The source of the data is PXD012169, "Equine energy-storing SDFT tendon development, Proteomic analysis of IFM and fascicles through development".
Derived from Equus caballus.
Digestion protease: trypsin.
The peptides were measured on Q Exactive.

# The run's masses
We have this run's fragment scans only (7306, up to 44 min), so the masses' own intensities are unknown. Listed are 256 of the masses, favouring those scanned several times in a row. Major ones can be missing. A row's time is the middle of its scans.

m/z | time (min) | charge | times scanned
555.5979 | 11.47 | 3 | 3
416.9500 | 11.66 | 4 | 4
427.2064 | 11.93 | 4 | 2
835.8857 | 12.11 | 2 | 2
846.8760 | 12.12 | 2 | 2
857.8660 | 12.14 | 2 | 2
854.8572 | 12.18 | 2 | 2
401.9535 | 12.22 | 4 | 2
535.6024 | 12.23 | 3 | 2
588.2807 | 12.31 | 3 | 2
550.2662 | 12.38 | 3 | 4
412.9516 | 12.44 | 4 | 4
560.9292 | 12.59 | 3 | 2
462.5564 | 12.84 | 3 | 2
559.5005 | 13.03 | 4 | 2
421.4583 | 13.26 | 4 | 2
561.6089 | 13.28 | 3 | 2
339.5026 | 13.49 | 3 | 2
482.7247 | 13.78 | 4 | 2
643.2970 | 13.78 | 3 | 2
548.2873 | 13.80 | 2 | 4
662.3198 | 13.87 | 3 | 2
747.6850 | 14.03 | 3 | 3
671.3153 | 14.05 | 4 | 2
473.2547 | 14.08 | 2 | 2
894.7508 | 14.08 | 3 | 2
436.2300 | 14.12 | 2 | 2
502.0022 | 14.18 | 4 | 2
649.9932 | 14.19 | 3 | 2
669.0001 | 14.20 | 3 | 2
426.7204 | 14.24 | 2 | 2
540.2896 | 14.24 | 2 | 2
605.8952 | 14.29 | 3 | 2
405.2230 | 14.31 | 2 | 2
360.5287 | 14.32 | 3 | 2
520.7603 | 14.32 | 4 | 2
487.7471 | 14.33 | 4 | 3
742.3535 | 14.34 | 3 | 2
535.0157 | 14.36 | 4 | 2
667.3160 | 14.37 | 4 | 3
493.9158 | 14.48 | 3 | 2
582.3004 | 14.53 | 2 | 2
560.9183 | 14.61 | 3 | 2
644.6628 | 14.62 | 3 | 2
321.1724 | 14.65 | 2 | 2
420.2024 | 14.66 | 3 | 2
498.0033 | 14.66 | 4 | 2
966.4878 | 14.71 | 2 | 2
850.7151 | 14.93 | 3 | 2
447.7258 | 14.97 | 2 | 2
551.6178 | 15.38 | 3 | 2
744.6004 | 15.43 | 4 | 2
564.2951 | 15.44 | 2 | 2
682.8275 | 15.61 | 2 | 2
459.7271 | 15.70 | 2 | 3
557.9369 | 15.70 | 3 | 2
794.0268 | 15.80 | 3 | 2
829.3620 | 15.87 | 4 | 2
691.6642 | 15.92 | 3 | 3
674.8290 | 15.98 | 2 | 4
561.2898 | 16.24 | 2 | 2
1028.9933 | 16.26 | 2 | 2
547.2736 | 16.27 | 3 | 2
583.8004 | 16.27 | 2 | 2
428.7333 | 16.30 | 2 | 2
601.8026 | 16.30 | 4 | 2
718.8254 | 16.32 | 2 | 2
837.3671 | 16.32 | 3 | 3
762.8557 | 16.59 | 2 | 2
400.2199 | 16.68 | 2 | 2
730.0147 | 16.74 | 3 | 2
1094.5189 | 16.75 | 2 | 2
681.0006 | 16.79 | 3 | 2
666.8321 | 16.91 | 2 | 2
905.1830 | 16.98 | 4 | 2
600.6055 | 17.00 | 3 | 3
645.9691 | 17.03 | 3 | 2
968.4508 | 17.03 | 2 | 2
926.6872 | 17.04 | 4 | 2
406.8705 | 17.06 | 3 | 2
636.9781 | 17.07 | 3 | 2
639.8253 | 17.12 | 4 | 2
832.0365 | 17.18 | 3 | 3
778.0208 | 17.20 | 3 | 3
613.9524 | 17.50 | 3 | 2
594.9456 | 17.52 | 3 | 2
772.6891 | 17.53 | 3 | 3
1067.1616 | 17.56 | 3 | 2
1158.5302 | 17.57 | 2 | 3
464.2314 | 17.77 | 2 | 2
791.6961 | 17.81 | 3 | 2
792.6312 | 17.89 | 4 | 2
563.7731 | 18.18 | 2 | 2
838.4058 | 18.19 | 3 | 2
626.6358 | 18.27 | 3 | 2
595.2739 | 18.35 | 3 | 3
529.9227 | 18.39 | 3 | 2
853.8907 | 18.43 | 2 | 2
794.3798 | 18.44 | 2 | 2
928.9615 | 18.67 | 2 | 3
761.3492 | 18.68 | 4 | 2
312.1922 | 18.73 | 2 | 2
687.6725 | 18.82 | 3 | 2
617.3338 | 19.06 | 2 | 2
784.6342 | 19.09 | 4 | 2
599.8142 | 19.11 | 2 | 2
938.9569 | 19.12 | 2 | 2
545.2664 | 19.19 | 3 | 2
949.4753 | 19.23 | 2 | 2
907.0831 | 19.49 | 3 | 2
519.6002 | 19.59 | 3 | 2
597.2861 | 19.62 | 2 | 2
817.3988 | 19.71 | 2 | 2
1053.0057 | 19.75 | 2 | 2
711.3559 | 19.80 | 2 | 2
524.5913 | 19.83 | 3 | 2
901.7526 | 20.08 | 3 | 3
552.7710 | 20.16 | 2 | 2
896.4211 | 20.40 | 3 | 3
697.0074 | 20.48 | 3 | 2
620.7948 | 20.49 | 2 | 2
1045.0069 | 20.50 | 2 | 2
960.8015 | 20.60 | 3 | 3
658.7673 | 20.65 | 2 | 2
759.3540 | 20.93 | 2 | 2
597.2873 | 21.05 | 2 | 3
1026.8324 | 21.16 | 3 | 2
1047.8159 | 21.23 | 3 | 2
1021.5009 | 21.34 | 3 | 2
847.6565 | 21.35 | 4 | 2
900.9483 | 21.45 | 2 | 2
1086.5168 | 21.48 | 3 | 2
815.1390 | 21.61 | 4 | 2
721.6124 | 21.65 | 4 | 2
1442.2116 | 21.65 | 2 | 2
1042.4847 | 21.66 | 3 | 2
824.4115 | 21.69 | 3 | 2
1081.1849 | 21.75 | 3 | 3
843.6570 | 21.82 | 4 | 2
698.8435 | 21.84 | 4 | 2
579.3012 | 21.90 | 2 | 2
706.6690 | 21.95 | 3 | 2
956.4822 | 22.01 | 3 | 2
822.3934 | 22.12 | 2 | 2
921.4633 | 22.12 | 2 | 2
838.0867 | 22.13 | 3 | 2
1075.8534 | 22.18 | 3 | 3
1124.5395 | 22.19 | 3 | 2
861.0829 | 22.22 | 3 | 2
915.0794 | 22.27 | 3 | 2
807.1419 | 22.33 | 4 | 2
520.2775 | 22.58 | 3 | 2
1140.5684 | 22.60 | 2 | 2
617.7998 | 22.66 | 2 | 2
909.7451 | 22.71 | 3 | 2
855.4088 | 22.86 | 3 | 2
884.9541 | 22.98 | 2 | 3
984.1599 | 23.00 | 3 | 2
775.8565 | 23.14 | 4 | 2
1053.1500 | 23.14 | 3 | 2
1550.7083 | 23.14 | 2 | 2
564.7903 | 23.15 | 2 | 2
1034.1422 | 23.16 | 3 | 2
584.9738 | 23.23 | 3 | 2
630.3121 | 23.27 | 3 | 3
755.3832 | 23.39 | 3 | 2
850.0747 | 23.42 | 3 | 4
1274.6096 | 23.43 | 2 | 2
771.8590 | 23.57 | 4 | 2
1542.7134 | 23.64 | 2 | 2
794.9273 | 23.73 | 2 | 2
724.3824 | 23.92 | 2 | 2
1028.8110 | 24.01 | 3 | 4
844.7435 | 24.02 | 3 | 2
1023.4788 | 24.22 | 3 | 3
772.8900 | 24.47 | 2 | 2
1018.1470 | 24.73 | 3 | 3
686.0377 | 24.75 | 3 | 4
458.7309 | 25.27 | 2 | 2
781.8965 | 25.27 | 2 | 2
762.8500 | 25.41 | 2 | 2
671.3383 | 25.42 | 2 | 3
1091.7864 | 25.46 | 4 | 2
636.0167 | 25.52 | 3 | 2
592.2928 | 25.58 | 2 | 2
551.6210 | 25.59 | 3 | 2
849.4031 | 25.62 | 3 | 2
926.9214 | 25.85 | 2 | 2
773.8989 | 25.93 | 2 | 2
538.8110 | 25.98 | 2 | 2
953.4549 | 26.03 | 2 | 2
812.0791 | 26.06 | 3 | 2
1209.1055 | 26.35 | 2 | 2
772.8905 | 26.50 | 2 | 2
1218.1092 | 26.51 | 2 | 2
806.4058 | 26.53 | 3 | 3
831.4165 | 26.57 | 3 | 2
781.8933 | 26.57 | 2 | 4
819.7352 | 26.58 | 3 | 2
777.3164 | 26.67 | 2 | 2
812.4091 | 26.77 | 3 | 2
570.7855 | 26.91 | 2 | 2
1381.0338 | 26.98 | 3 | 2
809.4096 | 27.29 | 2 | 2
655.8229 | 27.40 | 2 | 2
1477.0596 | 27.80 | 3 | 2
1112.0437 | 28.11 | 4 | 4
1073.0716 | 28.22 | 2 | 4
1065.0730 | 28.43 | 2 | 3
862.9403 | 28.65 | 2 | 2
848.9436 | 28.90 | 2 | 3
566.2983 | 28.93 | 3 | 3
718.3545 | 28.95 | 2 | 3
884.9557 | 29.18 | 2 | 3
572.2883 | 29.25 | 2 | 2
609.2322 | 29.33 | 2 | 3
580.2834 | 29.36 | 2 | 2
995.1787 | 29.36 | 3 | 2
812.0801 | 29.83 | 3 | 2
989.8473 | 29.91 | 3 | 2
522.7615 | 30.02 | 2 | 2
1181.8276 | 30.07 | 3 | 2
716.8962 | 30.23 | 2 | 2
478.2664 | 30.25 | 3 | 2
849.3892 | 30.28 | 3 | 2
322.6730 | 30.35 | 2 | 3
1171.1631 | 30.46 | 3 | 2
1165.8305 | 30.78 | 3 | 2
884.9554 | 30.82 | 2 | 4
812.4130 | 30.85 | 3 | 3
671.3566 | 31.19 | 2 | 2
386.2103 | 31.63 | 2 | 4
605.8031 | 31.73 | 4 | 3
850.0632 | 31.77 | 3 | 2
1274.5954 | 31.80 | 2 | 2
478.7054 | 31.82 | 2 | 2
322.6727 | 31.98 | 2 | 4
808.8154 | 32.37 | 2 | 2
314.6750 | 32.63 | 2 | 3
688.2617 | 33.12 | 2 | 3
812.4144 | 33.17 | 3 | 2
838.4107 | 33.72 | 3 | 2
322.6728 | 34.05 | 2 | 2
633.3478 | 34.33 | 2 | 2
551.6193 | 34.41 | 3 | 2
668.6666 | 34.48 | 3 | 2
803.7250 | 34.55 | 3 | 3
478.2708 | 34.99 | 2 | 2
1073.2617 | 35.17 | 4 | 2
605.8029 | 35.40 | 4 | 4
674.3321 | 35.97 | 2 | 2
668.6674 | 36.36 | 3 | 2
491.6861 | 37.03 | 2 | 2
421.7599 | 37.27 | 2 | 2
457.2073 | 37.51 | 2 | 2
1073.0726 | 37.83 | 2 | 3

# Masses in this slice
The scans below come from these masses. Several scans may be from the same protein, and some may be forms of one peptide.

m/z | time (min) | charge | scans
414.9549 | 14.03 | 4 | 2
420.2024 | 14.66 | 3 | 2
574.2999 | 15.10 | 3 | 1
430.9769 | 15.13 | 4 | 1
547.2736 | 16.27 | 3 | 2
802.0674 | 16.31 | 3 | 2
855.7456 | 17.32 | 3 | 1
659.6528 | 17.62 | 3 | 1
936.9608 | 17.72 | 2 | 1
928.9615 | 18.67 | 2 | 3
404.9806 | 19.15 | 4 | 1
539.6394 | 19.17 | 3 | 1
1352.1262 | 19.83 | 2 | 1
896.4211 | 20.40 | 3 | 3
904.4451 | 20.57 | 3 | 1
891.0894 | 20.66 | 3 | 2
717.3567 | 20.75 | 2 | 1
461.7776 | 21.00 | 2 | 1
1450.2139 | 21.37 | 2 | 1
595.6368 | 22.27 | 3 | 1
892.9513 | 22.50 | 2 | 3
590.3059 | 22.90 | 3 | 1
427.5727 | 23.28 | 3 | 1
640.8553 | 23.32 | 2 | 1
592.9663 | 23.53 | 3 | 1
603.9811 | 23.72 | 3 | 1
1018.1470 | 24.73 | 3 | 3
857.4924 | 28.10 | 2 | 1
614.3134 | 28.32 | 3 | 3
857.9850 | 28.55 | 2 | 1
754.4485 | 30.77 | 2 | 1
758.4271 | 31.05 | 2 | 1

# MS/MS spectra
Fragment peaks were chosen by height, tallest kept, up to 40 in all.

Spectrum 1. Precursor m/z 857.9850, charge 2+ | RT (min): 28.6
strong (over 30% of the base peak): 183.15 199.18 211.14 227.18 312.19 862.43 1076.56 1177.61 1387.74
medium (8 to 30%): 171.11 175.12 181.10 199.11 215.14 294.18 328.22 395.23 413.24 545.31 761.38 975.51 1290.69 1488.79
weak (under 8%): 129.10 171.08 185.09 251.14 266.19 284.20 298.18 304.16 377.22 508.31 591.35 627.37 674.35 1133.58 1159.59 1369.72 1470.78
Explained peaks: 171.11 -> TP-CO internal | 175.12 -> y1 | 181.10 -> TP-H2O internal | 183.15 -> PI-CO internal | 199.11 -> TP internal | 199.18 -> a2 | 211.14 -> PI internal | 215.14 -> LT internal | 227.18 -> b2 | 294.18 -> LTP-H2O internal | 304.16 -> y2 | 312.19 -> LTP internal | 328.22 -> b3 | 413.24 -> TPIT internal | 545.31 -> y4 | 627.37 -> PITTLT internal | 674.35 -> y5 | 761.38 -> y6 | 862.43 -> y7 | 975.51 -> y8 | 1076.56 -> y9 | 1159.59 -> y10-H2O | 1177.61 -> y10 | 1290.69 -> y11 | 1369.72 -> y12-H2O | 1387.74 -> y12 | 1470.78 -> y13-H2O | 1488.79 -> y13
Peptide call: LLTPITTLTSEQIQ(deam)R, probability 0.95; alternatively LLTPITTLTSEQ(deam)IQR, probability 0.05
Same sequence; the site is what is uncertain.
From: Collagen alpha-3(VI) chain (COL6A3, A0A5F5PTP6)

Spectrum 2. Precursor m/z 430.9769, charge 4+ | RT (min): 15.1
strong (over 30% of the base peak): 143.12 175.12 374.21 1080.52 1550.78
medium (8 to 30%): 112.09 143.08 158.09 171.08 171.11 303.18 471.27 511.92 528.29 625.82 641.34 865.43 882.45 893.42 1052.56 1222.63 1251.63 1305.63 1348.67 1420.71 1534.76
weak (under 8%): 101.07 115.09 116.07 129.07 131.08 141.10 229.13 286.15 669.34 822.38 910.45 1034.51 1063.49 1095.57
Explained peaks: 101.07 -> GA-CO internal | 112.09 -> imm(R-NH3) | 129.07 -> GA internal | 143.08 -> P(ox)G-CO internal | 143.12 -> a2 | 158.09 -> y1-NH3 | 171.08 -> P(ox)G internal | 171.11 -> b2 | 175.12 -> y1 | 229.13 -> y2-NH3 | 286.15 -> y3-NH3 | 303.18 -> y3 | 374.21 -> y4 | 471.27 -> y5 | 528.29 -> y6 | 625.82 -> b13 2+ | 641.34 -> y7 | 669.34 -> P(ox)GERGR internal | 1095.57 -> y12 | 1420.71 -> y15-NH3 | 1550.78 -> y16
Peptide call: GLP(ox)GERGRP(ox)GAP(ox)GPAGAR, probability 0.70; alternatively something unlisted, probability 0.30
From: Collagen type I alpha 1 chain (COL1A1, A0A9L0RB71), if the peptide is right

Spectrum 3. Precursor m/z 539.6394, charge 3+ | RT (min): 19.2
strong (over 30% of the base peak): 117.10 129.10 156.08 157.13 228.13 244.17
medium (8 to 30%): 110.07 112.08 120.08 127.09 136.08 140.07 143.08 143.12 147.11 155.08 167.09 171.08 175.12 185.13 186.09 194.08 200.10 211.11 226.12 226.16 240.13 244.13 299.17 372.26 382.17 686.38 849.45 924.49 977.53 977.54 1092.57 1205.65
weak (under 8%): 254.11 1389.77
Explained peaks: 129.10 -> y1-H2O | 136.08 -> imm(Y) | 147.11 -> y1 | 211.11 -> b2-NH3 | 226.16 -> y2-H2O | 228.13 -> b2 | 244.17 -> y2 | 299.17 -> b3 | 372.26 -> y3 | 686.38 -> y6 | 849.45 -> y7 | 977.54 -> y8 | 1092.57 -> y9 | 1205.65 -> y10 | 1389.77 -> y12
Peptide call: VQALLDKYNAEKPK, probability 0.99
From: Catalase (CAT, F7D854)

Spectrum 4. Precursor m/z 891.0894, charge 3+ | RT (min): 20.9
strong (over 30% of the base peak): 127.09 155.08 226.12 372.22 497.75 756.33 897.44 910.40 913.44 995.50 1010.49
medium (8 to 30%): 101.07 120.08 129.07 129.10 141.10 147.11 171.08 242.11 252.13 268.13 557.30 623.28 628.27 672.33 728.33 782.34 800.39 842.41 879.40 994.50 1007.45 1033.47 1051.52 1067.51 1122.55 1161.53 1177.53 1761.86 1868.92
Explained peaks: 101.07 -> a2 | 120.08 -> imm(F) | 127.09 -> PG-CO internal | 129.07 -> b2 | 129.10 -> y1-H2O | 147.11 -> y1 | 155.08 -> PG internal | 171.08 -> P(ox)G internal | 226.12 -> QP internal | 242.11 -> b3 | 252.13 -> PGP internal | 268.13 -> GPP(ox) internal | 372.22 -> y4 | 497.75 -> y11 2+ | 557.30 -> y6 | 628.27 -> P(ox)GDRGE internal | 672.33 -> y7 | 728.33 -> a8 | 756.33 -> b8 | 800.39 -> y9 | 879.40 -> b20-NH3 2+ | 897.44 -> y10 | 910.40 -> b10 | 994.50 -> y11 | 995.50 -> y11 iso1 | 1007.45 -> b11 | 1051.52 -> y12 | 1122.55 -> y13 | 1177.53 -> b13 | 1761.86 -> y20
Peptide call: GAP(ox)GDRGEPGPP(ox)GPAGFAGPPGADGQPGAK, probability 0.65; alternatively something unlisted, probability 0.35
From: Collagen type I alpha 1 chain (COL1A1, A0A9L0RB71), if the peptide is right

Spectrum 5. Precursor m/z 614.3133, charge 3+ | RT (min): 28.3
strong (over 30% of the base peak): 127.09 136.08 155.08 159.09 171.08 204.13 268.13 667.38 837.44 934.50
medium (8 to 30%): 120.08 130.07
Explained peaks: 127.09 -> GP-CO internal | 155.08 -> GP internal | 171.08 -> P(ox)G internal | 204.13 -> y2 | 268.13 -> GPP(ox) internal | 667.38 -> y7 | 837.44 -> y9 | 934.50 -> y10
Peptide call: VGPP(ox)GPSGNAGPP(ox)GPP(ox)GPVGK, probability 0.30; alternatively something unlisted, probability 0.70
From: Collagen type I alpha 1 chain (COL1A1, A0A9L0RB71), if the peptide is right

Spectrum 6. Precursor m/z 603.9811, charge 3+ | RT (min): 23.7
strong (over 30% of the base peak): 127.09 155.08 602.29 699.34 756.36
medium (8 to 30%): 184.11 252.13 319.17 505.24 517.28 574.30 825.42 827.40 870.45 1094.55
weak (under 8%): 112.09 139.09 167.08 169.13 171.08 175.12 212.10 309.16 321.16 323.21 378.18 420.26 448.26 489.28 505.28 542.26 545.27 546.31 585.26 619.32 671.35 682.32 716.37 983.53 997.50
Explained peaks: none made
Peptide call: unknown

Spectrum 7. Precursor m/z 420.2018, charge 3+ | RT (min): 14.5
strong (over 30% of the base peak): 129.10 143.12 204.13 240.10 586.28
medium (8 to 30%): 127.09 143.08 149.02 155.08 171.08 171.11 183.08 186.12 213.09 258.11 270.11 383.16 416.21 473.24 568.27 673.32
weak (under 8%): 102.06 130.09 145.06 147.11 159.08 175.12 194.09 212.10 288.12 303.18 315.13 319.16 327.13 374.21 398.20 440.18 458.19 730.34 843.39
Explained peaks: 127.09 -> GP-CO internal | 129.10 -> y1-H2O | 130.09 -> y1-NH3 | 143.08 -> P(ox)G-CO internal | 143.12 -> a2 | 145.06 -> GS internal | 147.11 -> y1 | 155.08 -> GP internal | 159.08 -> TG internal | 171.08 -> P(ox)G internal | 171.11 -> b2 | 186.12 -> y2-H2O | 204.13 -> y2 | 213.09 -> PD internal | 240.10 -> GSP(ox)-H2O internal | 258.11 -> GSP(ox) internal | 270.11 -> GPD internal | 315.13 -> GSP(ox)G internal | 319.16 -> y3 | 327.13 -> GPDG internal | 383.16 -> P(ox)GPD internal | 398.20 -> b5-H2O | 416.21 -> b5 | 440.18 -> P(ox)GPDG internal | 473.24 -> y5 | 568.27 -> b7-H2O | 586.28 -> b7 | 673.32 -> b8 | 730.34 -> y8 | 843.39 -> b10
Peptide call: GLTGSP(ox)GSP(ox)GPDGK, probability 0.75; alternatively something unlisted, probability 0.25
From: Collagen type I alpha 1 chain (COL1A1, A0A9L0RB71), if the peptide is right

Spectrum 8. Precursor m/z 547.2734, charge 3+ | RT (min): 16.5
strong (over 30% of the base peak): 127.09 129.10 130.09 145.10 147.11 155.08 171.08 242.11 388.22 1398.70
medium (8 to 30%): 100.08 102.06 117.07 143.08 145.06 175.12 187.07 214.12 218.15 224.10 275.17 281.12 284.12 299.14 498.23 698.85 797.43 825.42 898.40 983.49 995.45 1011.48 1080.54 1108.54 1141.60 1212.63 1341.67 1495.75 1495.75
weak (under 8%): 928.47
Explained peaks: none made
Peptide call: unknown

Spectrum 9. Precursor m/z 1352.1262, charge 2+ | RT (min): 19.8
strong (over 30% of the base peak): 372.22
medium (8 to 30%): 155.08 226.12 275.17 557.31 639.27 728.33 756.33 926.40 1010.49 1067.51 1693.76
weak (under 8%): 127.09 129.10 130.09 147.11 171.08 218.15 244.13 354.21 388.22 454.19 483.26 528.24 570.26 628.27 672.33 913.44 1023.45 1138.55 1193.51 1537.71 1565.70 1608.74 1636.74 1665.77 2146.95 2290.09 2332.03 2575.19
Explained peaks: 127.09 -> GP-CO internal | 129.10 -> y1-H2O | 130.09 -> y1-NH3 | 147.11 -> y1 | 155.08 -> GP internal | 171.08 -> P(ox)G internal | 218.15 -> y2 | 226.12 -> QP internal | 275.17 -> y3 | 354.21 -> y4-H2O | 372.22 -> y4 | 454.19 -> PP(ox)GAD internal | 483.26 -> y5-NH3 | 557.31 -> y6 | 570.26 -> b6 | 628.27 -> P(ox)GDRGE internal | 672.33 -> y7 | 728.33 -> a8 | 756.33 -> b8 | 913.44 -> y10 | 926.40 -> b10 | 1010.49 -> y11 | 1023.45 -> b11 | 1067.51 -> y12 | 1138.55 -> y13 | 1193.51 -> b13 | 1537.71 -> a17 | 1565.70 -> b17 | 1608.74 -> a18 | 1636.74 -> b18 | 1665.77 -> a19 | 1693.76 -> b19 | 2146.95 -> b24 | 2290.09 -> y25 | 2332.03 -> b26 | 2575.19 -> y28
Peptide call: GAP(ox)GDRGEP(ox)GPP(ox)GPAGFAGPP(ox)GADGQPGAK, probability 0.65; alternatively something unlisted, probability 0.35
From: Collagen type I alpha 1 chain (COL1A1, A0A9L0RB71), if the peptide is right

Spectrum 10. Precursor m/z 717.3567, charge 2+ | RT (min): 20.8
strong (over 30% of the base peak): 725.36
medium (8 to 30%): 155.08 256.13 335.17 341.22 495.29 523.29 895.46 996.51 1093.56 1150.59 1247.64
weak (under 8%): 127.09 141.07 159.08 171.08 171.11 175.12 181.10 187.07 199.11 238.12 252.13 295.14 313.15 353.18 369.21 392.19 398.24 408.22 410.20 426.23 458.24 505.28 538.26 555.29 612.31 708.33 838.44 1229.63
Explained peaks: 127.09 -> PG-CO internal | 155.08 -> PG internal | 159.08 -> a2 | 171.08 -> P(ox)G internal | 171.11 -> GL internal | 175.12 -> y1 | 181.10 -> PT-H2O internal | 187.07 -> b2 | 199.11 -> PT internal | 252.13 -> PGP internal | 256.13 -> a3 | 313.15 -> GPTG internal | 353.18 -> PGPT internal | 369.21 -> PTGL internal | 410.20 -> PGPTG internal | 458.24 -> y4 | 523.29 -> PGPTGL internal | 538.26 -> y5-NH3 | 555.29 -> y5 | 612.31 -> y6 | 708.33 -> y7-NH3 | 725.36 -> y7 | 838.44 -> y8 | 895.46 -> y9 | 996.51 -> y10 | 1093.56 -> y11 | 1150.59 -> y12 | 1229.63 -> y13-H2O | 1247.64 -> y13
Peptide call: GEPGPTGLP(ox)GPPGER, probability 0.75; alternatively something unlisted, probability 0.25
From: Collagen type I alpha 1 chain (COL1A1, A0A9L0RB71), if the peptide is right

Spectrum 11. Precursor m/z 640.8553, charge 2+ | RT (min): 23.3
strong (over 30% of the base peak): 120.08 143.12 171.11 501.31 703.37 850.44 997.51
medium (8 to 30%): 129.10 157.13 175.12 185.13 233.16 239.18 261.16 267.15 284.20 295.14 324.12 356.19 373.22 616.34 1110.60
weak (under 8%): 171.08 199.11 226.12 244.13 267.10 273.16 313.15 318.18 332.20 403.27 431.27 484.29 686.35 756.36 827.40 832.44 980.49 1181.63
Explained peaks: 120.08 -> imm(F) | 143.12 -> a2 | 157.13 -> AI-CO internal | 171.11 -> b2 | 175.12 -> y1 | 185.13 -> AI internal | 199.11 -> PT internal | 233.16 -> IF-CO internal | 244.13 -> DK internal | 261.16 -> IF internal | 267.15 -> FF-CO internal | 284.20 -> b3 | 295.14 -> FF internal | 332.20 -> AIF internal | 356.19 -> y3-NH3 | 373.22 -> y3 | 403.27 -> a4 | 431.27 -> b4 | 484.29 -> y4-NH3 | 501.31 -> y4 | 616.34 -> y5 | 686.35 -> y6-NH3 | 703.37 -> y6 | 832.44 -> y7-H2O | 850.44 -> y7 | 980.49 -> y8-NH3 | 997.51 -> y8 | 1110.60 -> y9 | 1181.63 -> y10
Peptide call: VAIFFSDKPTR, probability 0.99
From: Collagen alpha-3(VI) chain (COL6A3, A0A5F5PTP6)

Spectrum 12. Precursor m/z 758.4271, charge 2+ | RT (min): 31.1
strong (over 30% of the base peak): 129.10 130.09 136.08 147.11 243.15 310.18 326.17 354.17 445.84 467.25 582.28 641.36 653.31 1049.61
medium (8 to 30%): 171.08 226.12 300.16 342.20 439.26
Explained peaks: 129.10 -> y1-H2O | 130.09 -> y1-NH3 | 136.08 -> imm(Y) | 147.11 -> y1 | 243.15 -> NK internal | 300.16 -> IDA internal | 310.18 -> y2 | 326.17 -> a3 | 342.20 -> IID internal | 354.17 -> b3 | 439.26 -> a4 | 467.25 -> b4 | 582.28 -> b5 | 653.31 -> b6 | 1049.61 -> y9
Peptide call: (pyro)-QEIIDAINKVVYK, probability 0.99
From: Collagen alpha-3(VI) chain (COL6A3, A0A5F5PTP6)

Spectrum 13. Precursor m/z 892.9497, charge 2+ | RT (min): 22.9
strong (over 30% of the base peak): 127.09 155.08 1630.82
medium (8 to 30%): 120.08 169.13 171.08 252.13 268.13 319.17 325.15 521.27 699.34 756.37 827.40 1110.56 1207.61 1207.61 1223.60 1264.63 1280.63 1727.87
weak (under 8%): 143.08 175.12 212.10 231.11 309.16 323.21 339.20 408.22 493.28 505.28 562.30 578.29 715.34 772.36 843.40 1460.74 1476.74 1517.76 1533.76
Explained peaks: 127.09 -> a2 | 143.08 -> P(ox)G-CO internal | 155.08 -> b2 | 171.08 -> P(ox)G internal | 175.12 -> y1 | 252.13 -> GPP internal | 268.13 -> b3 | 309.16 -> GPPG internal | 319.17 -> y3 | 325.15 -> b4 | 339.20 -> PGLA internal | 493.28 -> a6 | 505.28 -> PVGPPG internal | 521.27 -> b6 | 578.29 -> b7 | 715.34 -> y7 | 772.36 -> y8 | 843.40 -> y9 | 1110.56 -> y12 | 1207.61 -> y13 | 1264.63 -> y14 | 1460.74 -> y16 | 1517.76 -> y17 | 1630.82 -> y18 | 1727.87 -> y19
Peptide call: GPP(ox)GPVGPPGLAGPP(ox)GESGR, probability 0.35; alternatively GPP(ox)GPVGPP(ox)GLAGPPGESGR, probability 0.25; alternatively something unlisted, probability 0.40
Same sequence; the site is what is uncertain.
From: Collagen type I alpha 1 chain (COL1A1, A0A9L0RB71), if the peptide is right

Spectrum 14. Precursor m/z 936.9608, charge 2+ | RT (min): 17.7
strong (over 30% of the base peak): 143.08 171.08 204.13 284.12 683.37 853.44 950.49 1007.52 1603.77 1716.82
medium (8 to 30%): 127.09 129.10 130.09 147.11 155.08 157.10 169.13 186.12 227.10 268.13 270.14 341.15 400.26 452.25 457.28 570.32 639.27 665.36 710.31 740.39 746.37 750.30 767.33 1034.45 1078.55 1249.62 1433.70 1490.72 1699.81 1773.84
Explained peaks: 127.09 -> GP-CO internal | 129.10 -> a2 | 130.09 -> y1-NH3 | 143.08 -> GP(ox)-CO internal | 147.11 -> y1 | 155.08 -> GP internal | 157.10 -> b2 | 171.08 -> GP(ox) internal | 186.12 -> y2-H2O | 204.13 -> y2 | 227.10 -> P(ox)P(ox) internal | 268.13 -> P(ox)GP internal | 270.14 -> b3 | 284.12 -> GP(ox)P(ox) internal | 341.15 -> GP(ox)P(ox)G internal | 400.26 -> y4 | 457.28 -> y5 | 570.32 -> y6 | 683.37 -> y7 | 740.39 -> y8 | 853.44 -> y9 | 950.49 -> y10 | 1007.52 -> y11 | 1078.55 -> y12 | 1249.62 -> y14 | 1433.70 -> y16 | 1490.72 -> y17 | 1603.77 -> y18 | 1716.82 -> y19 | 1773.84 -> y20
Peptide call: VGP(ox)P(ox)GPSGNAGPP(ox)GP(ox)P(ox)GPVGK, probability 0.90
From: Collagen type I alpha 1 chain (COL1A1, A0A9L0RB71)

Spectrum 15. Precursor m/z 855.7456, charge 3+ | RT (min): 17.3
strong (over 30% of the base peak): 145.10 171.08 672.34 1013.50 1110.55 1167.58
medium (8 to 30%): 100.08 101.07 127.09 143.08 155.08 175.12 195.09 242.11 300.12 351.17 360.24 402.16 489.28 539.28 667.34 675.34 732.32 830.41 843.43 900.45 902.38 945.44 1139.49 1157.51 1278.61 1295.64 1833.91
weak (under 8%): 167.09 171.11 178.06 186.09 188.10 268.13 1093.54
Explained peaks: none made
Peptide call: none found

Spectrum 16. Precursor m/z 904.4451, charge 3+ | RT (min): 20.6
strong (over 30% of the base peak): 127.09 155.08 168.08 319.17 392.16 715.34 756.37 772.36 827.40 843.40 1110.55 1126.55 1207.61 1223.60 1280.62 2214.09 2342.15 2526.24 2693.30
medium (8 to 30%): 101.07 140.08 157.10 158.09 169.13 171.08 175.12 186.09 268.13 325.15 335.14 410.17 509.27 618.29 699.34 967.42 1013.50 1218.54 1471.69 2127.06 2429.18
Explained peaks: 101.07 -> a1 | 127.09 -> GP-CO internal | 155.08 -> GP internal | 157.10 -> VG internal | 158.09 -> a2 | 168.08 -> b2-H2O | 171.08 -> P(ox)G internal | 175.12 -> y1 | 186.09 -> b2 | 268.13 -> GPP(ox) internal | 319.17 -> y3 | 325.15 -> GPP(ox)G internal | 410.17 -> b5-NH3 | 509.27 -> PP(ox)GLAG internal | 618.29 -> y6 | 715.34 -> y7 | 772.36 -> y8 | 843.40 -> y9 | 967.42 -> b11-NH3 | 1013.50 -> y11 | 1126.55 -> y12 | 1218.54 -> b14-NH3 | 1223.60 -> y13 | 1280.62 -> y14 | 1471.69 -> b17-NH3 | 2127.06 -> y23 | 2214.09 -> y24 | 2342.15 -> y26 | 2429.18 -> y27 | 2526.24 -> y28
Peptide call: QGPSGASGERGPPGPVGPP(ox)GLAGPP(ox)GESGR, probability 0.35; alternatively something unlisted, probability 0.65
From: Collagen type I alpha 1 chain (COL1A1, A0A9L0RB71), if the peptide is right

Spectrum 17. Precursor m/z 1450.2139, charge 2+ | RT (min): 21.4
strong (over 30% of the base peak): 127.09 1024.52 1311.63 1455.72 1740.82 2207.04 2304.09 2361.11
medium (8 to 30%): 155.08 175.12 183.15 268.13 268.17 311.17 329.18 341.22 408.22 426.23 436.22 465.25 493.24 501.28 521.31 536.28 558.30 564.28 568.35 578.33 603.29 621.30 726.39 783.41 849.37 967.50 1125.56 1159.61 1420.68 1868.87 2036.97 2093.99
Explained peaks: none made
Peptide call: no confident match

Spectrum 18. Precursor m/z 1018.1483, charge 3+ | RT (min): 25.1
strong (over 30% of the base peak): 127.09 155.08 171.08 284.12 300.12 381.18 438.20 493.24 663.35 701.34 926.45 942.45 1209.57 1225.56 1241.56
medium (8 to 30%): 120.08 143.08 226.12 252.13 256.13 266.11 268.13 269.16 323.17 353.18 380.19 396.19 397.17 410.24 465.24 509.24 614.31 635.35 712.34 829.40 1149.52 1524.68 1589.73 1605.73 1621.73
Explained peaks: 120.08 -> imm(F) | 226.12 -> PGA internal | 252.13 -> GPP internal | 266.11 -> GEP-H2O internal | 268.13 -> P(ox)GP internal | 284.12 -> GEP internal | 300.12 -> P(ox)GE internal | 323.17 -> b4-H2O | 380.19 -> PGPQ internal | 396.19 -> QGPP(ox) internal | 397.17 -> PP(ox)GE internal | 493.24 -> P(ox)GPPGA internal | 614.31 -> y6 | 635.35 -> a8 | 663.35 -> b8 | 701.34 -> y7 | 829.40 -> y9 | 942.45 -> y10 | 1225.56 -> y13 | 1524.68 -> y16 | 1621.73 -> y17
Peptide call: GLP(ox)GPPGAPGPQGFQGPP(ox)GEPGEP(ox)GASGPMGPR, probability 0.20; alternatively GLP(ox)GPPGAPGPQGFQGPP(ox)GEP(ox)GEPGASGPMGPR, probability 0.20; alternatively something unlisted, probability 0.60
Same sequence; the site is what is uncertain.
From: Collagen type I alpha 1 chain (COL1A1, A0A9L0RB71), if the peptide is right

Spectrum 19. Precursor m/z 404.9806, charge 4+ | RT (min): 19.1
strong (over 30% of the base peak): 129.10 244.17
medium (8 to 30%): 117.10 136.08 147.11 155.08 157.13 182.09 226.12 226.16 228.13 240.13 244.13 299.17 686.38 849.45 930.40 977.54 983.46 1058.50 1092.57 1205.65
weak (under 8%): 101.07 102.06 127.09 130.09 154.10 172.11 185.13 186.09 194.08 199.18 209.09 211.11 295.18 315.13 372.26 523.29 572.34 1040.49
The same neutral mass as scan 3, at another charge and at about the same time. The peaks in common include that scan's y1, y2, y3, y6, y7, y8, y9 and y10.
Explained peaks: 101.07 -> imm(Q) | 102.06 -> imm(E) | 129.10 -> y1-H2O | 130.09 -> y1-NH3 | 136.08 -> imm(Y) | 147.11 -> y1 | 211.11 -> b2-NH3 | 226.16 -> y2-H2O | 228.13 -> b2 | 244.17 -> y2 | 299.17 -> b3 | 315.13 -> NAE internal | 372.26 -> y3 | 523.29 -> b9 2+ | 572.34 -> y5 | 686.38 -> y6 | 849.45 -> y7 | 977.54 -> y8 | 1092.57 -> y9 | 1205.65 -> y10
Peptide call: VQALLDKYNAEKPK, probability 0.99
From: Catalase (CAT, F7D854)

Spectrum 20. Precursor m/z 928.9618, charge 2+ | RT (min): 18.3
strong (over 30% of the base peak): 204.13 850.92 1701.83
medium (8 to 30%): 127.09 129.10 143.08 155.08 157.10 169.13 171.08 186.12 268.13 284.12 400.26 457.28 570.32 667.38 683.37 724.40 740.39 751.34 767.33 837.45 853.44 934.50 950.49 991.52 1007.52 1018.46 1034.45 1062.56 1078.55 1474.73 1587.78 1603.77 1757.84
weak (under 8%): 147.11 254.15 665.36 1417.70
Explained peaks: 127.09 -> GP-CO internal | 129.10 -> a2 | 143.08 -> GP(ox)-CO internal | 147.11 -> y1 | 155.08 -> GP internal | 157.10 -> b2 | 171.08 -> GP(ox) internal | 186.12 -> y2-H2O | 204.13 -> y2 | 254.15 -> GPV internal | 268.13 -> P(ox)GP internal | 284.12 -> GP(ox)P(ox) internal | 400.26 -> y4 | 457.28 -> y5 | 570.32 -> y6 | 667.38 -> y7 | 724.40 -> y8 | 837.45 -> y9 | 850.92 -> y19 2+ | 934.50 -> y10 | 991.52 -> y11 | 1062.56 -> y12 | 1417.70 -> y16 | 1474.73 -> y17 | 1587.78 -> y18 | 1757.84 -> y20
Peptide call: VGP(ox)P(ox)GPSGNAGPP(ox)GPP(ox)GPVGK, probability 0.50; alternatively VGP(ox)P(ox)GPSGNAGPPGP(ox)P(ox)GPVGK, probability 0.15; alternatively VGPP(ox)GPSGNAGPP(ox)GP(ox)P(ox)GPVGK, probability 0.05; alternatively something unlisted, probability 0.30
Same sequence; the site is what is uncertain.
From: Collagen type I alpha 1 chain (COL1A1, A0A9L0RB71), if the peptide is right

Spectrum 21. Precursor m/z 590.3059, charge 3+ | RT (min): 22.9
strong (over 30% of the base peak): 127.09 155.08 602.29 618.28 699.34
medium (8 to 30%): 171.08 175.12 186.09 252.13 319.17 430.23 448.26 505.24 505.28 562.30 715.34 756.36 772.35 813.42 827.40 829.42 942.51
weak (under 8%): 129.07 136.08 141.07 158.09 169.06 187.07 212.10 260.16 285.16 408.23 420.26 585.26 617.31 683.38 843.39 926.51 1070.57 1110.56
Explained peaks: 127.09 -> a2 | 129.07 -> AG internal | 155.08 -> b2 | 158.09 -> y1-NH3 | 169.06 -> GE-H2O internal | 171.08 -> P(ox)G internal | 175.12 -> y1 | 187.07 -> GE internal | 252.13 -> b3 | 319.17 -> y3 | 408.23 -> PGPVG internal | 448.26 -> PPGPV internal | 505.24 -> y5 | 505.28 -> b6 | 562.30 -> b7 | 585.26 -> y6-NH3 | 602.29 -> y6 | 699.34 -> y7 | 756.36 -> y8 | 827.40 -> y9 | 829.42 -> b10 | 942.51 -> b11 | 1070.57 -> b13 | 1110.56 -> y12
Peptide call: GPPGPVGPP(ox)GLAGPPGESGR, probability 0.70; alternatively something unlisted, probability 0.30
From: Collagen type I alpha 1 chain (COL1A1, A0A9L0RB71), if the peptide is right

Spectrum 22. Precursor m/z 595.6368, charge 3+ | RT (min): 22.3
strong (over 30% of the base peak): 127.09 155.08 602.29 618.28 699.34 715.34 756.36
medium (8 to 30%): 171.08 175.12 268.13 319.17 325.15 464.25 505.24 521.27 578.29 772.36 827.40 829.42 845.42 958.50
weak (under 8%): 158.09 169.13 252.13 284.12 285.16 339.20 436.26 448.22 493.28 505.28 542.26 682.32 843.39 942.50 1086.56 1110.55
Explained peaks: 127.09 -> a2 | 155.08 -> b2 | 158.09 -> y1-NH3 | 171.08 -> P(ox)G internal | 175.12 -> y1 | 252.13 -> GPP internal | 268.13 -> b3 | 284.12 -> PGE internal | 319.17 -> y3 | 325.15 -> b4 | 339.20 -> LAGP internal | 448.22 -> y4 | 464.25 -> PP(ox)GPV internal | 493.28 -> a6 | 505.24 -> y5 | 521.27 -> b6 | 578.29 -> b7 | 602.29 -> y6 | 682.32 -> y7-NH3 | 699.34 -> y7 | 756.36 -> y8 | 827.40 -> y9 | 845.42 -> b10 | 958.50 -> b11 | 1086.56 -> b13 | 1110.55 -> y12
Peptide call: GPP(ox)GPVGPP(ox)GLAGPPGESGR, probability 0.65; alternatively GP(ox)PGPVGPP(ox)GLAGPPGESGR, probability 0.05; alternatively something unlisted, probability 0.30
Same sequence; the site is what is uncertain.
From: Collagen type I alpha 1 chain (COL1A1, A0A9L0RB71), if the peptide is right

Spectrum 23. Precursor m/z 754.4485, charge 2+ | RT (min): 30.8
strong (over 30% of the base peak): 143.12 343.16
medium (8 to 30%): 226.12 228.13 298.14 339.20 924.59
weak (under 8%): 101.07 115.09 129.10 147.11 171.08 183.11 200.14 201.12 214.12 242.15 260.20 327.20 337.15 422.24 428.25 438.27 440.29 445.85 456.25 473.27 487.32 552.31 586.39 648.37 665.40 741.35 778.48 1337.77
Explained peaks: 101.07 -> imm(Q) | 129.10 -> y1-H2O | 143.12 -> a1 | 147.11 -> y1 | 200.14 -> a2 | 214.12 -> VN internal | 226.12 -> QP internal | 228.13 -> b2 | 242.15 -> LQ internal | 260.20 -> y2 | 327.20 -> IVN internal | 339.20 -> LQP internal | 343.16 -> b3 | 428.25 -> a4 | 438.27 -> PQIV internal | 440.29 -> IVNL internal | 456.25 -> b4 | 487.32 -> y4 | 552.31 -> PQIVN internal | 586.39 -> y5 | 665.40 -> PQIVNL internal | 924.59 -> y8 | 1337.77 -> y12
Peptide call: (cam)-IGDLQPQIVNLLK, probability 0.90
From: Collagen alpha-3(VI) chain (COL6A3, A0A5F5PTP6)

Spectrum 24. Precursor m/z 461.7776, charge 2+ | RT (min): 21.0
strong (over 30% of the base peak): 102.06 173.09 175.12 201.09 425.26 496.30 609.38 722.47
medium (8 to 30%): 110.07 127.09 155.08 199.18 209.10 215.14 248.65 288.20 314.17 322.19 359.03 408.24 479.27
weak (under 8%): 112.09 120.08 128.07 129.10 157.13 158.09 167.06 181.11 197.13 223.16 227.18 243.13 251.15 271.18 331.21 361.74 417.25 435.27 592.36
Explained peaks: 102.06 -> imm(E) | 110.07 -> imm(H) | 112.09 -> imm(R-NH3) | 158.09 -> y1-NH3 | 173.09 -> a2 | 175.12 -> y1 | 181.11 -> AH-CO internal | 199.18 -> LL-CO internal | 201.09 -> b2 | 209.10 -> AH internal | 215.14 -> EL-CO internal | 223.16 -> HL-CO internal | 227.18 -> LL internal | 243.13 -> EL internal | 248.65 -> y4 2+ | 251.15 -> HL internal | 271.18 -> y2-NH3 | 288.20 -> y2 | 314.17 -> b3 | 322.19 -> LAH internal | 361.74 -> y6 2+ | 408.24 -> y3-NH3 | 417.25 -> y7-H2O 2+ | 425.26 -> y3 | 435.27 -> LLAH internal | 479.27 -> y4-NH3 | 496.30 -> y4 | 592.36 -> y5-NH3 | 609.38 -> y5 | 722.47 -> y6
Peptide call: AELLAHLR, probability 0.99
From: Collagen alpha-3(VI) chain (COL6A3, A0A5F5PTP6)

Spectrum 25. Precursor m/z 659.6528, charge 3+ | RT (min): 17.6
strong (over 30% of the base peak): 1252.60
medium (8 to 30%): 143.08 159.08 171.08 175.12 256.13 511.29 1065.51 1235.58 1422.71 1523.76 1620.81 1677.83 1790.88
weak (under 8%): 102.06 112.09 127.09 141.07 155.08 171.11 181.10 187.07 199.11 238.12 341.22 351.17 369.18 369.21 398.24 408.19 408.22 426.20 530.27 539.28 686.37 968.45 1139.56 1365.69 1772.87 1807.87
Explained peaks: 102.06 -> imm(E) | 112.09 -> imm(R-NH3) | 127.09 -> GP-CO internal | 143.08 -> P(ox)G-CO internal | 155.08 -> GP internal | 159.08 -> a2 | 171.08 -> P(ox)G internal | 171.11 -> GL internal | 175.12 -> y1 | 181.10 -> PT-H2O internal | 187.07 -> b2 | 199.11 -> PT internal | 238.12 -> GPT-H2O internal | 256.13 -> GPT internal | 369.18 -> P(ox)GPT internal | 369.21 -> PTGL internal | 426.20 -> P(ox)GPTG internal | 530.27 -> y6 | 539.28 -> P(ox)GPTGL internal | 686.37 -> y7 | 968.45 -> y10-NH3 | 1065.51 -> y11-NH3 | 1139.56 -> y12 | 1235.58 -> y13-NH3 | 1252.60 -> y13 | 1365.69 -> y14 | 1422.71 -> y15 | 1523.76 -> y16 | 1620.81 -> y17 | 1677.83 -> y18 | 1772.87 -> y19-H2O | 1790.88 -> y19
Peptide call: GEP(ox)GPTGLP(ox)GPP(ox)GERGGP(ox)GAR, probability 0.70; alternatively something unlisted, probability 0.30
From: Collagen type I alpha 1 chain (COL1A1, A0A9L0RB71), if the peptide is right

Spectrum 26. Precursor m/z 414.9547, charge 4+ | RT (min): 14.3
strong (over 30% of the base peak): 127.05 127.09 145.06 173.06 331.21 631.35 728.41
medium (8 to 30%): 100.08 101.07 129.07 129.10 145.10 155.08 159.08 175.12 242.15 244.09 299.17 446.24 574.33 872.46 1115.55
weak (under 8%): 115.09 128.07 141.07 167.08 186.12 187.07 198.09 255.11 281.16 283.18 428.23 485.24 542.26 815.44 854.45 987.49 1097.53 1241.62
Explained peaks: 101.07 -> AG-CO internal | 127.09 -> PG-CO internal | 129.07 -> AG internal | 145.06 -> a2 | 155.08 -> PG internal | 159.08 -> DA-CO internal | 173.06 -> b2 | 175.12 -> y1 | 186.12 -> KG internal | 187.07 -> DA internal | 242.15 -> P(ox)K internal | 244.09 -> b3 | 283.18 -> PGK internal | 299.17 -> GP(ox)K internal | 331.21 -> y3 | 428.23 -> y4-H2O | 446.24 -> y4 | 485.24 -> y10-H2O 2+ | 542.26 -> b6 | 574.33 -> y5 | 631.35 -> y6 | 728.41 -> y7 | 815.44 -> y8 | 854.45 -> y9-H2O | 872.46 -> y9 | 987.49 -> y10 | 1097.53 -> y12-H2O | 1115.55 -> y12
Peptide call: GDAGP(ox)KGADGSPGKDGVR, probability 0.70; alternatively something unlisted, probability 0.30
From: Collagen type I alpha 1 chain (COL1A1, A0A9L0RB71), if the peptide is right

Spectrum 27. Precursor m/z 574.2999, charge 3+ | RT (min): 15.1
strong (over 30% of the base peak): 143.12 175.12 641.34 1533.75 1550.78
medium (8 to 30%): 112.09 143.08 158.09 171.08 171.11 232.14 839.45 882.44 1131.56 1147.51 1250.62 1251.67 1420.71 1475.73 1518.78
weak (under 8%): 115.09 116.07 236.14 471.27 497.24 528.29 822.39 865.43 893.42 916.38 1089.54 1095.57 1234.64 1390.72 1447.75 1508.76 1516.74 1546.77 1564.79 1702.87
Explained peaks: 112.09 -> imm(R-NH3) | 143.08 -> P(ox)G-CO internal | 143.12 -> a2 | 158.09 -> y1-NH3 | 171.08 -> P(ox)G internal | 171.11 -> b2 | 175.12 -> y1 | 236.14 -> y5 2+ | 471.27 -> y5 | 528.29 -> y6 | 641.34 -> y7 | 839.45 -> b8 | 882.44 -> y10 | 1095.57 -> y12 | 1234.64 -> y13-NH3 | 1250.62 -> b13 | 1251.67 -> y13 | 1420.71 -> y15-NH3 | 1447.75 -> a16 | 1475.73 -> b16 | 1518.78 -> a17 | 1533.75 -> y16-NH3 | 1546.77 -> b17 | 1550.78 -> y16
Peptide call: GLP(ox)GERGRP(ox)GAP(ox)GPAGAR, probability 0.70; alternatively something unlisted, probability 0.30
From: Collagen type I alpha 1 chain (COL1A1, A0A9L0RB71), if the peptide is right

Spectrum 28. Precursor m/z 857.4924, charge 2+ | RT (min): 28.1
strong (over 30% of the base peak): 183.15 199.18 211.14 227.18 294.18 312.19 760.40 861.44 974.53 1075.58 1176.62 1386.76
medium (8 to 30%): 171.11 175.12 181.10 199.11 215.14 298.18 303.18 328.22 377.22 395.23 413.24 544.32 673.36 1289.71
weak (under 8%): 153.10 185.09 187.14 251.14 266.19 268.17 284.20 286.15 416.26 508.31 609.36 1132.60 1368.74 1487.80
Against scan 1, the neutral mass is about 0.99 Da lighter. Recurring here: scan 1's b2, b3 and y1. Shifted by that mass: that scan's y2 to 303.18, y4 to 544.32, y5 to 673.36, y6 to 760.40, y7 to 861.44.
Explained peaks: 171.11 -> TP-CO internal | 175.12 -> y1 | 181.10 -> TP-H2O internal | 183.15 -> PI-CO internal | 187.14 -> LT-CO internal | 199.11 -> TP internal | 199.18 -> a2 | 211.14 -> PI internal | 215.14 -> LT internal | 227.18 -> b2 | 286.15 -> y2-NH3 | 294.18 -> LTP-H2O internal | 303.18 -> y2 | 312.19 -> LTP internal | 328.22 -> b3 | 413.24 -> TPIT internal | 416.26 -> y3 | 544.32 -> y4 | 673.36 -> y5 | 760.40 -> y6 | 861.44 -> y7 | 974.53 -> y8 | 1075.58 -> y9 | 1176.62 -> y10 | 1289.71 -> y11 | 1368.74 -> y12-H2O | 1386.76 -> y12 | 1487.80 -> y13
Peptide call: LLTPITTLTSEQIQR, probability 0.99
From: Collagen alpha-3(VI) chain (COL6A3, A0A5F5PTP6)

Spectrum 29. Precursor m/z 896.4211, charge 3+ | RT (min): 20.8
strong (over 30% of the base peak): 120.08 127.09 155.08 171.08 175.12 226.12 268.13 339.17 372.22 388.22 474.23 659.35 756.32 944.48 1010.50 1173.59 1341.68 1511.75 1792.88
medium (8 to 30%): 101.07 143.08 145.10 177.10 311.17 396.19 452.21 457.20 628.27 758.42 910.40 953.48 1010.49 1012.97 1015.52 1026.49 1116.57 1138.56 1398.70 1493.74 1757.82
Explained peaks: 101.07 -> a2 | 120.08 -> imm(F) | 388.22 -> y4 | 756.32 -> b8 | 910.40 -> b10 | 1010.49 -> y11 | 1138.56 -> y13
Peptide call: GAP(ox)GDRGEPGPP(ox)GPAGFAGPPGADGQP(ox)GAK, probability 0.15; alternatively GAP(ox)GDRGEPGPP(ox)GPAGFAGPP(ox)GADGQPGAK, probability 0.15; alternatively something unlisted, probability 0.70
Same sequence; the site is what is uncertain.
From: Collagen type I alpha 1 chain (COL1A1, A0A9L0RB71), if the peptide is right

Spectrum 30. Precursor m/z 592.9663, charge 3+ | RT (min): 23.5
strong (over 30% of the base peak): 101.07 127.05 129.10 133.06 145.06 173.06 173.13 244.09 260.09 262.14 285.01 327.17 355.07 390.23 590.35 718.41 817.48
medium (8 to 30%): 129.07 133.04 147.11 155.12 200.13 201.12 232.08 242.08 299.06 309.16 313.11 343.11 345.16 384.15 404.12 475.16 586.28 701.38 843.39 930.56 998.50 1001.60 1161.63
Explained peaks: 101.07 -> imm(Q) | 129.10 -> y1-H2O | 133.04 -> imm(C(cam)) | 145.06 -> a2 | 147.11 -> y1 | 173.06 -> b2 | 242.08 -> b3-H2O | 260.09 -> b3 | 262.14 -> y2 | 345.16 -> C(cam)AL internal | 390.23 -> y3 | 404.12 -> DQC(cam) internal | 475.16 -> DQC(cam)A internal | 590.35 -> y5 | 701.38 -> y6-NH3 | 718.41 -> y6 | 817.48 -> y7 | 930.56 -> y8 | 1001.60 -> y9 | 1161.63 -> y10
Peptide call: GDSIDQC(cam)ALVQSIKDK, probability 0.99
From: Collagen alpha-3(VI) chain (COL6A3, A0A5F5PTP6)

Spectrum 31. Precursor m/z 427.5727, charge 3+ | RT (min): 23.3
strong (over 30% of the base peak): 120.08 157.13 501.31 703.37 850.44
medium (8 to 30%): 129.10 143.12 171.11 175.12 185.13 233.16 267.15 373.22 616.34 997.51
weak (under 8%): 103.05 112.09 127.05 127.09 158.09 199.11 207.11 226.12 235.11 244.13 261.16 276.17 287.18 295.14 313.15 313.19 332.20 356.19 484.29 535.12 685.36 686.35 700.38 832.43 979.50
The same neutral mass as scan 11, in a different charge state and at about the same time. The peaks in common include scan 11's b2, y1, y3, y4, y5, y6, y7 and y8.
Explained peaks: 112.09 -> imm(R-NH3) | 120.08 -> imm(F) | 143.12 -> a2 | 157.13 -> AI-CO internal | 158.09 -> y1-NH3 | 171.11 -> b2 | 175.12 -> y1 | 185.13 -> AI internal | 199.11 -> PT internal | 207.11 -> FS-CO internal | 233.16 -> IF-CO internal | 235.11 -> FS internal | 244.13 -> DK internal | 261.16 -> IF internal | 267.15 -> FF-CO internal | 276.17 -> y2 | 295.14 -> FF internal | 332.20 -> AIF internal | 356.19 -> y3-NH3 | 373.22 -> y3 | 484.29 -> y4-NH3 | 501.31 -> y4 | 616.34 -> y5 | 685.36 -> y6-H2O | 686.35 -> y6-NH3 | 703.37 -> y6 | 832.43 -> y7-H2O | 850.44 -> y7 | 979.50 -> y8-H2O | 997.51 -> y8
Peptide call: VAIFFSDKPTR, probability 0.99
From: Collagen alpha-3(VI) chain (COL6A3, A0A5F5PTP6)

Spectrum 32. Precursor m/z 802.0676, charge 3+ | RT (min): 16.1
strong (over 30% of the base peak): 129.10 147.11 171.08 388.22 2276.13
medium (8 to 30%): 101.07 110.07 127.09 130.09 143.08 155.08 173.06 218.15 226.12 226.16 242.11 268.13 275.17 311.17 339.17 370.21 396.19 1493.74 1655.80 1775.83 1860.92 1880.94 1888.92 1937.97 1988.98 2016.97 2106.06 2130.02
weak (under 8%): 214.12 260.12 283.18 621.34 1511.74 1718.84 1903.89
Explained peaks: 101.07 -> a2 | 127.09 -> GP-CO internal | 129.10 -> y1-H2O | 130.09 -> y1-NH3 | 143.08 -> P(ox)G-CO internal | 147.11 -> y1 | 155.08 -> GP internal | 171.08 -> P(ox)G internal | 214.12 -> a3 | 218.15 -> y2 | 226.12 -> GPA internal | 226.16 -> PK internal | 242.11 -> b3 | 268.13 -> P(ox)GP internal | 275.17 -> y3 | 283.18 -> GPK internal | 339.17 -> AP(ox)GP internal | 370.21 -> y4-H2O | 388.22 -> y4 | 396.19 -> b5 | 1493.74 -> y16-H2O | 1511.74 -> y16 | 1655.80 -> y18 | 1775.83 -> b20 | 1880.94 -> y20 | 1903.89 -> b22 | 1937.97 -> y21 | 1988.98 -> a23 | 2016.97 -> b23 | 2106.06 -> y23 | 2130.02 -> b24 | 2276.13 -> y25
Peptide call: GAP(ox)GPAGPKGSP(ox)GEAGRP(ox)GEAGLP(ox)GAK, probability 0.65; alternatively something unlisted, probability 0.35
From: Collagen type I alpha 1 chain (COL1A1, A0A9L0RB71), if the peptide is right

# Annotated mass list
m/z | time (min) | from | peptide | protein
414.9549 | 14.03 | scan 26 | GDAGP(ox)KGADGSPGKDGVR (uncertain) | COL1A1, if the peptide is right
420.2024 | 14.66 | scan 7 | GLTGSP(ox)GSP(ox)GPDGK (uncertain) | COL1A1, if the peptide is right
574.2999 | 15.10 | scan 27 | GLP(ox)GERGRP(ox)GAP(ox)GPAGAR (uncertain) | COL1A1, if the peptide is right
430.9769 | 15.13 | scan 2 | GLP(ox)GERGRP(ox)GAP(ox)GPAGAR (uncertain) | COL1A1, if the peptide is right
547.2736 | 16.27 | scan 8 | not assigned | -
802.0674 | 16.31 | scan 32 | GAP(ox)GPAGPKGSP(ox)GEAGRP(ox)GEAGLP(ox)GAK (uncertain) | COL1A1, if the peptide is right
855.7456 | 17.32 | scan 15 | not assigned | -
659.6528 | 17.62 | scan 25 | GEP(ox)GPTGLP(ox)GPP(ox)GERGGP(ox)GAR (uncertain) | COL1A1, if the peptide is right
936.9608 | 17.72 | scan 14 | VGP(ox)P(ox)GPSGNAGPP(ox)GP(ox)P(ox)GPVGK | COL1A1
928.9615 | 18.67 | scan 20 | VGP(ox)P(ox)GPSGNAGPP(ox)GPP(ox)GPVGK (only a guess) | COL1A1, if the peptide is right
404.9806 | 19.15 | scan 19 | VQALLDKYNAEKPK | CAT
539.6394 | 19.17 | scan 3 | VQALLDKYNAEKPK | CAT
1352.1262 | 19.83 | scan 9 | GAP(ox)GDRGEP(ox)GPP(ox)GPAGFAGPP(ox)GADGQPGAK (uncertain) | COL1A1, if the peptide is right
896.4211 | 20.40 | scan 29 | GAP(ox)GDRGEPGPP(ox)GPAGFAGPPGADGQP(ox)GAK (only a guess) | COL1A1, if the peptide is right
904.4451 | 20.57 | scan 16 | QGPSGASGERGPPGPVGPP(ox)GLAGPP(ox)GESGR (only a guess) | COL1A1, if the peptide is right
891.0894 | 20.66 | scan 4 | GAP(ox)GDRGEPGPP(ox)GPAGFAGPPGADGQPGAK (uncertain) | COL1A1, if the peptide is right
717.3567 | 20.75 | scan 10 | GEPGPTGLP(ox)GPPGER (uncertain) | COL1A1, if the peptide is right
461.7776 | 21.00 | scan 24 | AELLAHLR | COL6A3
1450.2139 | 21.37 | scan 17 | not assigned | -
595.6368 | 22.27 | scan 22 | GPP(ox)GPVGPP(ox)GLAGPPGESGR (uncertain) | COL1A1, if the peptide is right
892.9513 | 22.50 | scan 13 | GPP(ox)GPVGPPGLAGPP(ox)GESGR (only a guess) | COL1A1, if the peptide is right
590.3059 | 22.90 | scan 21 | GPPGPVGPP(ox)GLAGPPGESGR (uncertain) | COL1A1, if the peptide is right
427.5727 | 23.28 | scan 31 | VAIFFSDKPTR | COL6A3
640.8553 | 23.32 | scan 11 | VAIFFSDKPTR | COL6A3
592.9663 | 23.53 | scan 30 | GDSIDQC(cam)ALVQSIKDK | COL6A3
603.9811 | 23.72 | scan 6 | not assigned | -
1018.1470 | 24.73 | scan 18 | GLP(ox)GPPGAPGPQGFQGPP(ox)GEPGEP(ox)GASGPMGPR (only a guess) | COL1A1, if the peptide is right
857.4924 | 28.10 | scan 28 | LLTPITTLTSEQIQR | COL6A3
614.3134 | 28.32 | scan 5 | VGPP(ox)GPSGNAGPP(ox)GPP(ox)GPVGK (only a guess) | COL1A1, if the peptide is right
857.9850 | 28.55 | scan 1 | LLTPITTLTSEQIQ(deam)R (site uncertain) | COL6A3
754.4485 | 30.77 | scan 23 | (cam)-IGDLQPQIVNLLK | COL6A3
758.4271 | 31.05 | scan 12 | (pyro)-QEIIDAINKVVYK | COL6A3

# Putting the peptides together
- Scans 1, 11, 12, 23, 24, 28, 30 and 31: 6 peptides of Collagen alpha-3(VI) chain (COL6A3, A0A5F5PTP6). These scans cover residues 806-813, 1108-1120, 1510-1524, 1806-1818, 2477-2492 and 2617-2627 of its 3273 residues.